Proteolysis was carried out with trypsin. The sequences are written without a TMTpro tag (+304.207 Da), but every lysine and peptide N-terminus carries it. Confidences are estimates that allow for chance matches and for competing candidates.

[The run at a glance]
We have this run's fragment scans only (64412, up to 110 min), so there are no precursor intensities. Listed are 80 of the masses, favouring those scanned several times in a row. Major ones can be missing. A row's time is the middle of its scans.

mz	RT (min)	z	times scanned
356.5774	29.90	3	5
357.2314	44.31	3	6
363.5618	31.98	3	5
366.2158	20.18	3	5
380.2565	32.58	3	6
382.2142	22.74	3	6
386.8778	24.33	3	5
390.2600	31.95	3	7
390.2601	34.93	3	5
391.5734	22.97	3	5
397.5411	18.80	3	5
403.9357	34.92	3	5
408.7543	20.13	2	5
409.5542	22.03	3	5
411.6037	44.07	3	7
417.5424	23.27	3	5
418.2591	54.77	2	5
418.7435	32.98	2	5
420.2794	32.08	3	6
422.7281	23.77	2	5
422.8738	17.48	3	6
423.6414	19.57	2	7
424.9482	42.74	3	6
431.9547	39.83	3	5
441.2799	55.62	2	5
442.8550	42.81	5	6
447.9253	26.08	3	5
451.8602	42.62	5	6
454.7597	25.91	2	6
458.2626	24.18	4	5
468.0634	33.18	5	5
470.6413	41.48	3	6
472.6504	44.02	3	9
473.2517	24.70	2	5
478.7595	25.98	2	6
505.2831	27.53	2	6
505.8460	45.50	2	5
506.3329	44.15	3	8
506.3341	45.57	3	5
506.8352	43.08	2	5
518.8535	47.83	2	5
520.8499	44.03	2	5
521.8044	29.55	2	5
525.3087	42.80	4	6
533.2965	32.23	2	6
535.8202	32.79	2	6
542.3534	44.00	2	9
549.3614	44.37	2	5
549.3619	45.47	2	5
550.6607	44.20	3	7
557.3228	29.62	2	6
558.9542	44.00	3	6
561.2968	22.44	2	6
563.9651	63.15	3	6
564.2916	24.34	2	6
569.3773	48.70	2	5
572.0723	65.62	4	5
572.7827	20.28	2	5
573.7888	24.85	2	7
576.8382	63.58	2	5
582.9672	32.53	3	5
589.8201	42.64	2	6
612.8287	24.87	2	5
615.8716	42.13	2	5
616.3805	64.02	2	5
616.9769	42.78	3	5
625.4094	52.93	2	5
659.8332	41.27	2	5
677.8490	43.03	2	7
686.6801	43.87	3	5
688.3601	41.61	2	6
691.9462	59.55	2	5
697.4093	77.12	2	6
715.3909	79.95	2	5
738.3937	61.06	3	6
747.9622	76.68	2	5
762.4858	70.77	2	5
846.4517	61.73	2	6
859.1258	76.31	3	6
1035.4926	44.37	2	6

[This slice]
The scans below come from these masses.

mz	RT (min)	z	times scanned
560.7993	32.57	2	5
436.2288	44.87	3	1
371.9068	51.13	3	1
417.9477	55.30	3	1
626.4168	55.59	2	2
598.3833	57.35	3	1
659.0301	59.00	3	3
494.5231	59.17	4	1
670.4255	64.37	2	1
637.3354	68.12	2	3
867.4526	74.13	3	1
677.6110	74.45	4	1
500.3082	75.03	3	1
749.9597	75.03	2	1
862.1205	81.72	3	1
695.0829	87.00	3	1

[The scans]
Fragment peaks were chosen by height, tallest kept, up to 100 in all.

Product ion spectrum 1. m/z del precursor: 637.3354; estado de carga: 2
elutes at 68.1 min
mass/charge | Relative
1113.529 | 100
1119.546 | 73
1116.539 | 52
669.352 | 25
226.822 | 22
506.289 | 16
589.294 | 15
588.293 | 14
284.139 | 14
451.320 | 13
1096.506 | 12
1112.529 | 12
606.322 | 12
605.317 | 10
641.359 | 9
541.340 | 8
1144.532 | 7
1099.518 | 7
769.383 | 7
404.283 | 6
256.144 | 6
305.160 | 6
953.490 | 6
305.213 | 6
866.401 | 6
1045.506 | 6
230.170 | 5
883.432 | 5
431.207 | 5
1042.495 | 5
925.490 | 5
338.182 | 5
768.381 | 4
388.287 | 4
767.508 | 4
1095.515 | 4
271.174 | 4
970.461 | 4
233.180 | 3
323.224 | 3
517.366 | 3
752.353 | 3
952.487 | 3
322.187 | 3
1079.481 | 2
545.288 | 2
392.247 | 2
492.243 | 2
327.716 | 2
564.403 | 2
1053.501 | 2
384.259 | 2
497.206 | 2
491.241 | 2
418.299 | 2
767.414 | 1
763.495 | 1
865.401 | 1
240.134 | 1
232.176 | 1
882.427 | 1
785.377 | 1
Best match: SNYPWFR (98%)
Annotation:
y2-NH3+	305.160
intact tag	305.213
y2+	322.187
b1+	392.247
y3-NH3+	491.241
b2+	506.289
y4-NH3+	588.293
y4+	605.317
a3+	641.359
b3+	669.352
y5+	768.381
y6-NH3+	865.401
y6+	882.427
b5+	952.487

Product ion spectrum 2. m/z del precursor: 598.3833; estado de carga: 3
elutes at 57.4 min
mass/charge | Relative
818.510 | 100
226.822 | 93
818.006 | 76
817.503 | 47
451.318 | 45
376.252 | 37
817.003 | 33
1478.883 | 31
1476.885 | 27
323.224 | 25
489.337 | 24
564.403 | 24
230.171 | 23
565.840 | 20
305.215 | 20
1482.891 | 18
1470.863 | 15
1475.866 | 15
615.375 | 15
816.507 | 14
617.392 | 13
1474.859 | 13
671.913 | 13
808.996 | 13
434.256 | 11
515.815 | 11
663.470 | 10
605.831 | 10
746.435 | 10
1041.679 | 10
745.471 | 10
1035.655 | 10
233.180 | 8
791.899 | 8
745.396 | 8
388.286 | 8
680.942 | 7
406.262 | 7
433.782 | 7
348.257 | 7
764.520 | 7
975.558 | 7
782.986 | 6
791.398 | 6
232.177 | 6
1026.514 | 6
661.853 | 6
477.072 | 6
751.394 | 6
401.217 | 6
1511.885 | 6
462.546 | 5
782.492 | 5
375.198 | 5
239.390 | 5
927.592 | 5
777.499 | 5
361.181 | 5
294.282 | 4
Best match: EKYTVLK (99%)
Annotation:
intact tag	305.215
a1+	406.262
b2++	433.782
b1+	434.256
y1+	451.318
y2+	564.403
b4++	565.840
b5++	615.375
y3+	663.470
b6++	671.913
y4+	764.520
y5+	927.592

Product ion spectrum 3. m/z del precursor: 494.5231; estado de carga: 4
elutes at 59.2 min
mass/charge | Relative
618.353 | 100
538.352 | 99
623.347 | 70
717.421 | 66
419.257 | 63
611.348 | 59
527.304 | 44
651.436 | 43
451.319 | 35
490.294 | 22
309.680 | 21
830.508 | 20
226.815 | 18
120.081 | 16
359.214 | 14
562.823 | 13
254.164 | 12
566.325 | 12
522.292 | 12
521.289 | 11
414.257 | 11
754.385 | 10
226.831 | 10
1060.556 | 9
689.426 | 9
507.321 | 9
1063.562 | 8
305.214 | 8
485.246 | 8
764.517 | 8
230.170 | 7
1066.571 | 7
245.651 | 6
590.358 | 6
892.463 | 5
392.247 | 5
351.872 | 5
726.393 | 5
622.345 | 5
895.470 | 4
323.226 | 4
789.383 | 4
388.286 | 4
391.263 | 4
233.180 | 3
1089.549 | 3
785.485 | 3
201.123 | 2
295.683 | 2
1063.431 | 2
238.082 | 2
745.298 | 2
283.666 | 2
Best match: NFGMPAPEGYRK (99%)
Annotation:
F immonium	120.081
intact tag	305.214
y6+++	351.872
a1+	391.263
y4++	414.257
b1+	419.257
y1+	451.319
y6++	527.304
y7++	562.823
b2+	566.325
y8++	611.348
b3+	623.347
a4+	726.393
b4+	754.385
Further peaks fit a co-eluting peptide: NAQVLISK/3 at m/z 494.32, with b2+ 490.294, y2+ 538.352, b3+ 618.353, y3+ 651.436, b4+ 717.421, y4+ 764.517, b5+ 830.508

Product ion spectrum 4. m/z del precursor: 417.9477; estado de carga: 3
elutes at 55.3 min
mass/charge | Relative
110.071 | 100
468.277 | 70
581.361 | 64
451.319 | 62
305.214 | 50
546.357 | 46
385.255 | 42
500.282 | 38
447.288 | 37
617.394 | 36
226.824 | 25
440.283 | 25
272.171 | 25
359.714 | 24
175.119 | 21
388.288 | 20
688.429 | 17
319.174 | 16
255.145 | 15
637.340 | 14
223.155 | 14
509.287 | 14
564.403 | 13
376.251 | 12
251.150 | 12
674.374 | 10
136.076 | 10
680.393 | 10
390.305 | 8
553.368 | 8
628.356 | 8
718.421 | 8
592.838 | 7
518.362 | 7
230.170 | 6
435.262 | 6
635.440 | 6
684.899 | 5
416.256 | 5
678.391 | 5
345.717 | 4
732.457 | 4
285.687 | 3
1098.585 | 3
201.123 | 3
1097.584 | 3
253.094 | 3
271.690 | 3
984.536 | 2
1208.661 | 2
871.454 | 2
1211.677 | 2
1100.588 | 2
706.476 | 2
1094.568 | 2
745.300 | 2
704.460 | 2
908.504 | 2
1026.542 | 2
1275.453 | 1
Best match: AAVAAIK (99%)
Annotation:
intact tag	305.214
b1+	376.251
b2+	447.288
y1+	451.319
a3+	518.362
b3+	546.357
y2+	564.403
b4+	617.394
y3+	635.440
b5+	688.429
y4+	706.476
Further peaks fit a co-eluting peptide: YLHLADKHDLPR/5 at m/z 418.05, with y1+ 175.119, y2+ 272.171, y3+ 385.255, y4+ 500.282, b2+ 581.361, y5+ 637.340, b3+ 718.421

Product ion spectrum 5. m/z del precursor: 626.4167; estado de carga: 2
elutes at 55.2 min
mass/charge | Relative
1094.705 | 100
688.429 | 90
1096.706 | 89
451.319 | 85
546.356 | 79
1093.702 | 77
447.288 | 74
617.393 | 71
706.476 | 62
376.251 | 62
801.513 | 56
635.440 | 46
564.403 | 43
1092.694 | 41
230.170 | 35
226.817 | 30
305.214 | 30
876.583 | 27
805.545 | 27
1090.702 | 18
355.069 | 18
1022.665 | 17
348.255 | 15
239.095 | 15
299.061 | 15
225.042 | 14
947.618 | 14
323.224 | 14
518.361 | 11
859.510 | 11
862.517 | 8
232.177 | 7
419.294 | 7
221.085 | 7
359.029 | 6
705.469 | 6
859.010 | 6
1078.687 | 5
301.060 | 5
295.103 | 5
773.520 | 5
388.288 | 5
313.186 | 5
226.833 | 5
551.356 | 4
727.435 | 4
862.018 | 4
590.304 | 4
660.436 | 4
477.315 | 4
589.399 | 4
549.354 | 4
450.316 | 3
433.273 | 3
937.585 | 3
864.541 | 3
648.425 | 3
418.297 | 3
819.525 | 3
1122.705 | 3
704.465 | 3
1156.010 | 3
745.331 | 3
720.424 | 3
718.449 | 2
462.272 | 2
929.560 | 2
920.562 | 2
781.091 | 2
Same neutral mass as scan 4, in a different charge state and at about the same time. The peaks in common include that scan's b2+, b3+, b4+, b5+, y1+, y2+, y3+ and y4+.
Best match: AAVAAIK (99%)
Annotation:
intact tag	305.214
internal AVAA	313.186
a1+	348.255
b1+	376.251
a2+	419.294
b2+	447.288
y1+	451.319
a3+	518.361
b3+	546.356
y2+	564.403
a4+	589.399
b4+	617.393
y3+	635.440
a5+	660.436
b5+	688.429
y4+	706.476
a6+	773.520
b6+	801.513
y5+	805.545
y6+	876.583

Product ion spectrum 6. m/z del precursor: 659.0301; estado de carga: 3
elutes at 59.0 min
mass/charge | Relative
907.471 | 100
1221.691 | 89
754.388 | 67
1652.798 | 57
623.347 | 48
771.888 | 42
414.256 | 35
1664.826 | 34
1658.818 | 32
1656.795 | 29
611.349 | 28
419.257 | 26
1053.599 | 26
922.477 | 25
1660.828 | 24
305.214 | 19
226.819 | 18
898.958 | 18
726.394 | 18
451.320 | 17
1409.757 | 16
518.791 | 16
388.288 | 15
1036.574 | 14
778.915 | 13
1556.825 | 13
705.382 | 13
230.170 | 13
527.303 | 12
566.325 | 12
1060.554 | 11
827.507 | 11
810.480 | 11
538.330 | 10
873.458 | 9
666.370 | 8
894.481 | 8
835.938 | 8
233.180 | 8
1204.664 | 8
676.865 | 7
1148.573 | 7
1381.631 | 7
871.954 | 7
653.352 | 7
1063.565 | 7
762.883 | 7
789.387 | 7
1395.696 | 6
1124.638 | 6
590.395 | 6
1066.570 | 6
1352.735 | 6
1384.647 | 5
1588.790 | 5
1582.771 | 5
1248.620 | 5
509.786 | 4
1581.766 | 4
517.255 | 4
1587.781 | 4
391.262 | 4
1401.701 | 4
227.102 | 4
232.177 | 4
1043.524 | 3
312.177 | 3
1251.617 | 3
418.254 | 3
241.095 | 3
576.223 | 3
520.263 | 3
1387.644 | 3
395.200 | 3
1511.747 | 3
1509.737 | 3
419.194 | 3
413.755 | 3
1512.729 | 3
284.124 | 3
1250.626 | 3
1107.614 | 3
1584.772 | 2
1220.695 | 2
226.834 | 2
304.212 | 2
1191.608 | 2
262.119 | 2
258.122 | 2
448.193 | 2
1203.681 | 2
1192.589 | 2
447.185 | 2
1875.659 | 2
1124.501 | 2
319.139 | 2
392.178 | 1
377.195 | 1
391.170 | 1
The same neutral mass as scan 3, at another charge and at about the same time. Shared peaks include that scan's b1+, b2+, b3+, b4+, y1+, y4++, y6++ and y8++.
Best match: NFGMPAPEGYRK (99%)
Annotation:
internal PE	227.102
internal PEG	284.124
y2++	304.212
intact tag	305.214
internal GYR	377.195
a1+	391.262
y4++	414.256
b1+	419.257
internal PEGY	447.185
y1+	451.320
y6-NH3++	518.791
y6++	527.303
a2+	538.330
b2+	566.325
y2-NH3+	590.395
y8++	611.349
b3+	623.347
precursor-NH3+++	653.352
y9++	676.865
y10++	705.382
a4+	726.394
b4+	754.388
b11++	762.883
y11++	778.915
y4-NH3+	810.480
y4+	827.507
a6+	894.481
b6+	922.477
y6-NH3+	1036.574
y6+	1053.599
y7-NH3+	1107.614
y7+	1124.638
b8+	1148.573
y8-H2O+	1203.681
y8-NH3+	1204.664
y8+	1221.691
y9+	1352.735
y10+	1409.757
y11+	1556.825

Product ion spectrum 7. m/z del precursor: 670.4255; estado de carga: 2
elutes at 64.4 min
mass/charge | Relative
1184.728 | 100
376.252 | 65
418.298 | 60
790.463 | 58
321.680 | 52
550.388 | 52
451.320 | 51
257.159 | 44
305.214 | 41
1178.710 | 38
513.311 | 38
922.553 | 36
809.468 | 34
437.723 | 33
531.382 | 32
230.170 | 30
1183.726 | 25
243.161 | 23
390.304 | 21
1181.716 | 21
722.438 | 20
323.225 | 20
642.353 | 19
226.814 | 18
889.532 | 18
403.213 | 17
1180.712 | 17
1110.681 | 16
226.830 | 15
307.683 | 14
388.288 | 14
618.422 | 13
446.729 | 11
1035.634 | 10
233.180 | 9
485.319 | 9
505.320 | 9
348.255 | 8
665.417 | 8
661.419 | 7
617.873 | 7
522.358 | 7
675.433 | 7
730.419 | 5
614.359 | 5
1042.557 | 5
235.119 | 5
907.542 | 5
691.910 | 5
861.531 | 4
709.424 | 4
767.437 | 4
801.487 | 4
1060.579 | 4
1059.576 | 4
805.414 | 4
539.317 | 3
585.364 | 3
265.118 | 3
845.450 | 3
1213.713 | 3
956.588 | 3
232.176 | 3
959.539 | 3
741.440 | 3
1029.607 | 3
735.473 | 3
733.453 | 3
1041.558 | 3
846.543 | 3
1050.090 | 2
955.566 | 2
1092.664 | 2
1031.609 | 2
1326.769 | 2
Best match: LLSGDVK (75%); alternatively LISGDVK (25%)
Annotation (top candidate):
intact tag	305.214
a1+	390.304
b1+	418.298
y1+	451.320
b2+	531.382
y2+	550.388
precursor-H2O++	661.419
y3+	665.417
b4+	675.433
y4+	722.438
b5+	790.463
y5+	809.468
a6+	861.531
b6+	889.532
y6+	922.553

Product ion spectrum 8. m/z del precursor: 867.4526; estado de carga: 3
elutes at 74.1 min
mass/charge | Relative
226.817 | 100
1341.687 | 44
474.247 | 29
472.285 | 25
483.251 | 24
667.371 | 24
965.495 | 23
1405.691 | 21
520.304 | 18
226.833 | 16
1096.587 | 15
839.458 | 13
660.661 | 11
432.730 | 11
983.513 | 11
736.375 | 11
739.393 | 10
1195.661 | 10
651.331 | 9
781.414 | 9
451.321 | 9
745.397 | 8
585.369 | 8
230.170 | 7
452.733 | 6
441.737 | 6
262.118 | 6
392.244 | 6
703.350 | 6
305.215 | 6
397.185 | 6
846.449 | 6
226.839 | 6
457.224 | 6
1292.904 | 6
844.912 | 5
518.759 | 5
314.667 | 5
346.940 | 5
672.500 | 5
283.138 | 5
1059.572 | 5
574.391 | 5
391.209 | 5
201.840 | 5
Best match: SQFNTTLVPNANYNM(+15.99)IPLSR (99%)
Annotation:
internal PNA	283.138
intact tag	305.215
b1+	392.244
y4+	472.285
b2+	520.304
y5+	585.369
b3+	667.371
y12++	703.350
b4+	781.414
y7+	846.449
b6-H2O+	965.495
b6+	983.513
b7+	1096.587
b8+	1195.661
y12-CH4SO+	1341.687
y12+	1405.691

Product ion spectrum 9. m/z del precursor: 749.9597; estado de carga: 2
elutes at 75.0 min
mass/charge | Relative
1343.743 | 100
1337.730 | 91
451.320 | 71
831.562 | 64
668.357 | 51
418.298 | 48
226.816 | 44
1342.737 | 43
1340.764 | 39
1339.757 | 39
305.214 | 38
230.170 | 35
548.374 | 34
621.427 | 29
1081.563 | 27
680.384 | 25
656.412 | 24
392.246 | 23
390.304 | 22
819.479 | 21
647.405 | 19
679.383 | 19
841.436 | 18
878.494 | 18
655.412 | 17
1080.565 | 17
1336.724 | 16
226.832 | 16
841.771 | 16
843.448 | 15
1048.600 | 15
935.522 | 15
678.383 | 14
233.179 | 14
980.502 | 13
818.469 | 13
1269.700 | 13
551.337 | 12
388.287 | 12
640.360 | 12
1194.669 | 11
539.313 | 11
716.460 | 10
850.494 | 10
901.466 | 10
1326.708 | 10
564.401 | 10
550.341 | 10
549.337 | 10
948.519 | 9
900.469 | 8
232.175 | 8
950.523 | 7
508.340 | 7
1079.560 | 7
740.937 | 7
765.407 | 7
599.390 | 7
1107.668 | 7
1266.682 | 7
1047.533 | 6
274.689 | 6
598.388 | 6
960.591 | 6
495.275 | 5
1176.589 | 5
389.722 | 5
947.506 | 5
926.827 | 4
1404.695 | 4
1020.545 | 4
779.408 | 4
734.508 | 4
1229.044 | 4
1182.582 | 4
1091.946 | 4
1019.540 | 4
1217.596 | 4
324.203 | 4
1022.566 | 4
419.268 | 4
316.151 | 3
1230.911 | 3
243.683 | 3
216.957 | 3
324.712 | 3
Best match: SFEPLGLK (99%)
Annotation:
intact tag	305.214
b1+	392.246
y1+	451.320
b2+	539.313
y2+	564.401
y3+	621.427
a3+	640.360
b3+	668.357
y4+	734.508
b4+	765.407
y5+	831.562
a5+	850.494
b5+	878.494
b6+	935.522
b7+	1048.600
y7+	1107.668

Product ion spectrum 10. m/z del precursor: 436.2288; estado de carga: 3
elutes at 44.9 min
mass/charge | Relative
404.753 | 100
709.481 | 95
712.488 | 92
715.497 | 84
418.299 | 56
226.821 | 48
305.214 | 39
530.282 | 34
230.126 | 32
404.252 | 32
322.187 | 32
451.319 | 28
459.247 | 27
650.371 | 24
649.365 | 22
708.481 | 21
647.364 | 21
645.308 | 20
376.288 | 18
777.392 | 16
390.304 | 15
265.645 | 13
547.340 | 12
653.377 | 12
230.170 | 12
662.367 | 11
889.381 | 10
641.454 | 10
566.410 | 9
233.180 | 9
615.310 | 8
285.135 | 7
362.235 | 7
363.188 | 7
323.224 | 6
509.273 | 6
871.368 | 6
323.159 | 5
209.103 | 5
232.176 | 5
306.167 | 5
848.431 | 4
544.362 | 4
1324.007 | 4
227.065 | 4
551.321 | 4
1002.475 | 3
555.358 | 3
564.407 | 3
Best match: IEDN(+0.98)AHFR (99%)
Annotation:
y3++	230.126
y4++	265.645
intact tag	305.214
y2+	322.187
y5++	323.159
a1+	390.304
b1+	418.299
y3+	459.247
y4+	530.282
b2+	547.340
y5+	645.308
b3+	662.367
b4+	777.392
b5+	848.431
y7-H2O+	871.368
y7+	889.381

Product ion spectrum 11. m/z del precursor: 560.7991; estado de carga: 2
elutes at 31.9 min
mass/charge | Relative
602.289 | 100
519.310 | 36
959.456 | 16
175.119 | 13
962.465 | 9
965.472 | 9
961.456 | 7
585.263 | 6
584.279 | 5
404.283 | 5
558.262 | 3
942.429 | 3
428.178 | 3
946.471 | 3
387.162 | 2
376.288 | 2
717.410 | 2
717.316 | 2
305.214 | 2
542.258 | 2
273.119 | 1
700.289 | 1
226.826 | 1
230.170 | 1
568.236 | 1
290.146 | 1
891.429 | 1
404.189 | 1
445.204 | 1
Best match: VDPTNDR (95%)
Annotation:
y1+	175.119
y2-NH3+	273.119
y2+	290.146
intact tag	305.214
a1+	376.288
y3-NH3+	387.162
y3+	404.189
b1+	404.283
internal DPTN	428.178
b2+	519.310
y5-H2O+	584.279
y5-NH3+	585.263
y5+	602.289
y6-NH3+	700.289
y6+	717.316
b4+	717.410
b6+	946.471

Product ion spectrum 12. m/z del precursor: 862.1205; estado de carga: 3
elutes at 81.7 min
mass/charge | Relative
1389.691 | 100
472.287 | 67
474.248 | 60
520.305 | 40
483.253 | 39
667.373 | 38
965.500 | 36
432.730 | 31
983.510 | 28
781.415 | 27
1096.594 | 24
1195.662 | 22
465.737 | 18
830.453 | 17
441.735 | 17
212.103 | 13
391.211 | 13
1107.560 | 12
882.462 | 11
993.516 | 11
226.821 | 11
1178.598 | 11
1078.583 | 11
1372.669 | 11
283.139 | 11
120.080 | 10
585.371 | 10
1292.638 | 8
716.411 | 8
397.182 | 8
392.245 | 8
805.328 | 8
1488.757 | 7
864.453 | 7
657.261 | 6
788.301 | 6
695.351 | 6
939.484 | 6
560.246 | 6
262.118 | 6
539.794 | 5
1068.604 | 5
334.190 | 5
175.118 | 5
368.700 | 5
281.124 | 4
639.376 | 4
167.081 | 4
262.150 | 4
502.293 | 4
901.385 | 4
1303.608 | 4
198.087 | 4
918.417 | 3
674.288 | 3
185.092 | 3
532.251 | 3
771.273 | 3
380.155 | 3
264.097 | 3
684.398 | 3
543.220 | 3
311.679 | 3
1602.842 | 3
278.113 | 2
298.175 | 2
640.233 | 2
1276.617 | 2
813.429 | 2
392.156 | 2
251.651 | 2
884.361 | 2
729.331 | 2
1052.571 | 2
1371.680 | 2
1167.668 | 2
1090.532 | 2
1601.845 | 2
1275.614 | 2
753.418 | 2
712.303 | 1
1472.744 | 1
Against scan 8, the neutral mass is about 16.00 Da lighter. Shared peaks include that scan's b2+, b3+, b4+, b6+, b7+, b8+, y4+ and y5+. Shifted by that mass, divided by the ion's charge: scan 8's y7+ to 830.453, y12+ to 1389.691, y12++ to 695.351.
Best match: SQFNTTLVPNANYNMIPLSR (99%)
Annotation:
F immonium	120.080
y1+	175.118
internal PN	212.103
internal FN	262.118
y2+	262.150
internal NY	278.113
internal PNA	283.139
internal PLS	298.175
internal NYN	392.156
b1+	392.245
internal PNAN	397.182
y4+	472.287
b2-H2O+	502.293
b2+	520.305
internal PNANY	560.246
y5+	585.371
a3+	639.376
b3+	667.373
internal PNANYN	674.288
y12++	695.351
y6+	716.411
a4+	753.418
b4+	781.415
y7-NH3+	813.429
y7+	830.453
b5-H2O+	864.453
b5+	882.462
b6-H2O+	965.500
b6+	983.510
y8+	993.516
a7+	1068.604
b7-H2O+	1078.583
y9-NH3+	1090.532
b7+	1096.594
y9+	1107.560
a8+	1167.668
y10+	1178.598
b8+	1195.662
y11-NH3+	1275.614
y11-NH3+ isotope	1276.617
y11+	1292.638
y12-H2O+	1371.680
y12-NH3+	1372.669
y12+	1389.691
y13+	1488.757
y14+	1601.845
y14+ isotope	1602.842

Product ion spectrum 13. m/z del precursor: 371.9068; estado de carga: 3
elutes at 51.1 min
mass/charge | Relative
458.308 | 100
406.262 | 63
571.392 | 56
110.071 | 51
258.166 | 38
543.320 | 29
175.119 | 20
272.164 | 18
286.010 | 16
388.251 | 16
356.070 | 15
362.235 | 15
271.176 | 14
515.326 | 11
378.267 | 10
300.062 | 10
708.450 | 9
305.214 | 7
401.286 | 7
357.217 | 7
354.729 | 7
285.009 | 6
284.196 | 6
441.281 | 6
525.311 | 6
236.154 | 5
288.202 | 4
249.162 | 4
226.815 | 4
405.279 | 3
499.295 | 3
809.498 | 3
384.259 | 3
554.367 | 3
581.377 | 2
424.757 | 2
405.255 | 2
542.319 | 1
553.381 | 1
Best match: THLGLLR (99%)
Annotation:
H immonium	110.071
y1+	175.119
y2-NH3+	271.176
b2++	272.164
internal LGL	284.196
y2+	288.202
intact tag	305.214
y6++	354.729
b4++	357.217
a1+	378.267
y3-NH3+	384.259
y3+	401.286
b1+	406.262
y4-NH3+	441.281
y4+	458.308
a2+	515.326
b2-H2O+	525.311
b2+	543.320
y5-NH3+	554.367
y5+	571.392
y6+	708.450

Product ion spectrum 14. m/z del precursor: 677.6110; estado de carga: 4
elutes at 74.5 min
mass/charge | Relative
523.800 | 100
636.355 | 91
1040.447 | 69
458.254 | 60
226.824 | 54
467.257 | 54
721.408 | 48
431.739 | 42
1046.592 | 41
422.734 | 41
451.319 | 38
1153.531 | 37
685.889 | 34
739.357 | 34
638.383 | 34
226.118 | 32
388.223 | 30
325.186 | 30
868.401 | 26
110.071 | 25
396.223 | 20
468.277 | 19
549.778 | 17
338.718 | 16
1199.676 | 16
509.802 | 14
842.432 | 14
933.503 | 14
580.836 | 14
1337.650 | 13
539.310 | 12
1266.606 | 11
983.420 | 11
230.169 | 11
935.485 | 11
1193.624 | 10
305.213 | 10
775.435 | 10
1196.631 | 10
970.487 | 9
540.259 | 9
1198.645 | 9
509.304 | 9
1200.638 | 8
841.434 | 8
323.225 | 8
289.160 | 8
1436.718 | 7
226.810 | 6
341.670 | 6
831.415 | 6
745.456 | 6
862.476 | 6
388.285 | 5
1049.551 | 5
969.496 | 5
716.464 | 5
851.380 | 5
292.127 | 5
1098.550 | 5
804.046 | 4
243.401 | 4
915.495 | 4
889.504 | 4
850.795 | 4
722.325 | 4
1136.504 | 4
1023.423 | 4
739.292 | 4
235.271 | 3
Best match: FSVHSALPQVALLGDEGAANHNR (99%)
Annotation:
H immonium	110.071
internal PQ	226.118
y2+	289.160
intact tag	305.213
internal PQV	325.186
y6++	341.670
b4++	388.223
internal PQVA	396.223
b5-H2O++	422.734
b5++	431.739
b6-H2O++	458.254
b6++	467.257
internal PQVAL	509.304
b7++	523.800
b2+	539.310
y4+	540.259
b9++	636.355
b3+	638.383
b10++	685.889
b11++	721.408
y7-NH3+	722.325
y7+	739.357
b4+	775.435
y16++	831.415
b5+	862.476
y8+	868.401
b6-H2O+	915.495
b6+	933.503
y9+	983.420
y10-NH3+	1023.423
y10+	1040.447
b7+	1046.592
y11-NH3+	1136.504
y11+	1153.531
y12+	1266.606
y13+	1337.650
y14+	1436.718

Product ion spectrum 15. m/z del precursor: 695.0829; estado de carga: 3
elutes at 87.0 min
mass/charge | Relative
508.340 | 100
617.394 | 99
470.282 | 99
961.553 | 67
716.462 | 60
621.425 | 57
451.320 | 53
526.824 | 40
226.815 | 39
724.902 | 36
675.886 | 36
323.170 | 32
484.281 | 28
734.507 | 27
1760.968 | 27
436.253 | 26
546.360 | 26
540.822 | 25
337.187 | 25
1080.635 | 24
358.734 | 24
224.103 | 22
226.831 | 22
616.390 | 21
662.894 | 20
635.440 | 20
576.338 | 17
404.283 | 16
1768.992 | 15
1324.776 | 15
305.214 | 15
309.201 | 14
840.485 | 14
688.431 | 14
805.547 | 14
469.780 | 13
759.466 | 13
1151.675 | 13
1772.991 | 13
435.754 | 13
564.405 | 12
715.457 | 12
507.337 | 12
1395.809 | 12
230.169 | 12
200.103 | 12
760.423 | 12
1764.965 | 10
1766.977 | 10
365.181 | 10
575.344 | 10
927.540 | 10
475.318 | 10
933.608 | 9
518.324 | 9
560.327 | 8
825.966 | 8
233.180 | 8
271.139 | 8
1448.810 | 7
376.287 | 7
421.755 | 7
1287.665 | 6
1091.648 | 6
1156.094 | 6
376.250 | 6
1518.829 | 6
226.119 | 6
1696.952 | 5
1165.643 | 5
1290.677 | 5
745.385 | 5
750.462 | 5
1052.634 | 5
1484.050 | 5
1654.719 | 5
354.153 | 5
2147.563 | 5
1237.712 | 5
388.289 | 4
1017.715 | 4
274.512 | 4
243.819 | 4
Best match: VNGIAPGAILTDALK + a sodium ion in place of a proton (+21.982 Da) (site open) (90%)
Annotation:
intact tag	305.214
a1+	376.287
b1+	404.283
y1+	451.320
b2+	518.324
y2+	564.405
b3+	575.344
y3+	635.440
y10++	662.894
b4+	688.431
b5+	759.466
y14++	840.485
b9-NH3+	1080.635
y10+	1324.776
y11+	1395.809
b12+	1448.810

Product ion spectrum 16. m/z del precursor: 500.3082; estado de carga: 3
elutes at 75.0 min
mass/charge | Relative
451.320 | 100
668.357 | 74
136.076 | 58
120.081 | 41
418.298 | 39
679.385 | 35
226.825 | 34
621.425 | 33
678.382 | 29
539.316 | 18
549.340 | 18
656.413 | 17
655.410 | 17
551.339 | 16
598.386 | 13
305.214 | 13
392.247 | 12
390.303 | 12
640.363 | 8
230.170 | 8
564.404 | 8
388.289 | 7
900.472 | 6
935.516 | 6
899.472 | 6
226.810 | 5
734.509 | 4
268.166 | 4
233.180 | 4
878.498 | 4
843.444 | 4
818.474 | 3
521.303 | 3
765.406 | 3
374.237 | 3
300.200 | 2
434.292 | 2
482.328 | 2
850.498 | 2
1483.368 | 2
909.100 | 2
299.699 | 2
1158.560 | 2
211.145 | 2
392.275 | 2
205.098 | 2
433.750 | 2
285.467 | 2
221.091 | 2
Same neutral mass as scan 9, at another charge and at about the same time. Shared peaks include scan 9's b3+, b4+, b5+, b6+, y1+, y2+, y3+ and y4+.
Best match: SFEPLGLK (99%)
Annotation:
F immonium	120.081
internal PL	211.145
internal PLG	268.166
intact tag	305.214
b1+	392.247
y1-NH3+	434.292
y1+	451.320
b2-H2O+	521.303
b2+	539.316
y2+	564.404
y3+	621.425
a3+	640.363
b3+	668.357
y4+	734.509
b4+	765.406
a5+	850.498
b5+	878.498
b6+	935.516

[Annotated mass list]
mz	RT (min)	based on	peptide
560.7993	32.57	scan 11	VDPTNDR
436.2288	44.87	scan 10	IEDN(+0.98)AHFR
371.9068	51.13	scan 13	THLGLLR
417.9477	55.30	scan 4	AAVAAIK
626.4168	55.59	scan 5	AAVAAIK
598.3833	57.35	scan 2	EKYTVLK
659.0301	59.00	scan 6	NFGMPAPEGYRK
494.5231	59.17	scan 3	NFGMPAPEGYRK
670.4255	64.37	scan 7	LLSGDVK (I or L uncertain)
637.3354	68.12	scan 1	SNYPWFR
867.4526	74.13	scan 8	SQFNTTLVPNANYNM(+15.99)IPLSR
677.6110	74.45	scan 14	FSVHSALPQVALLGDEGAANHNR
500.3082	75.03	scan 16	SFEPLGLK
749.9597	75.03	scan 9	SFEPLGLK
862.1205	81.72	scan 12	SQFNTTLVPNANYNMIPLSR
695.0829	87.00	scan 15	VNGIAPGAILTDALK and a sodium ion in place of a proton (+21.982 Da), position not fixed by the fragments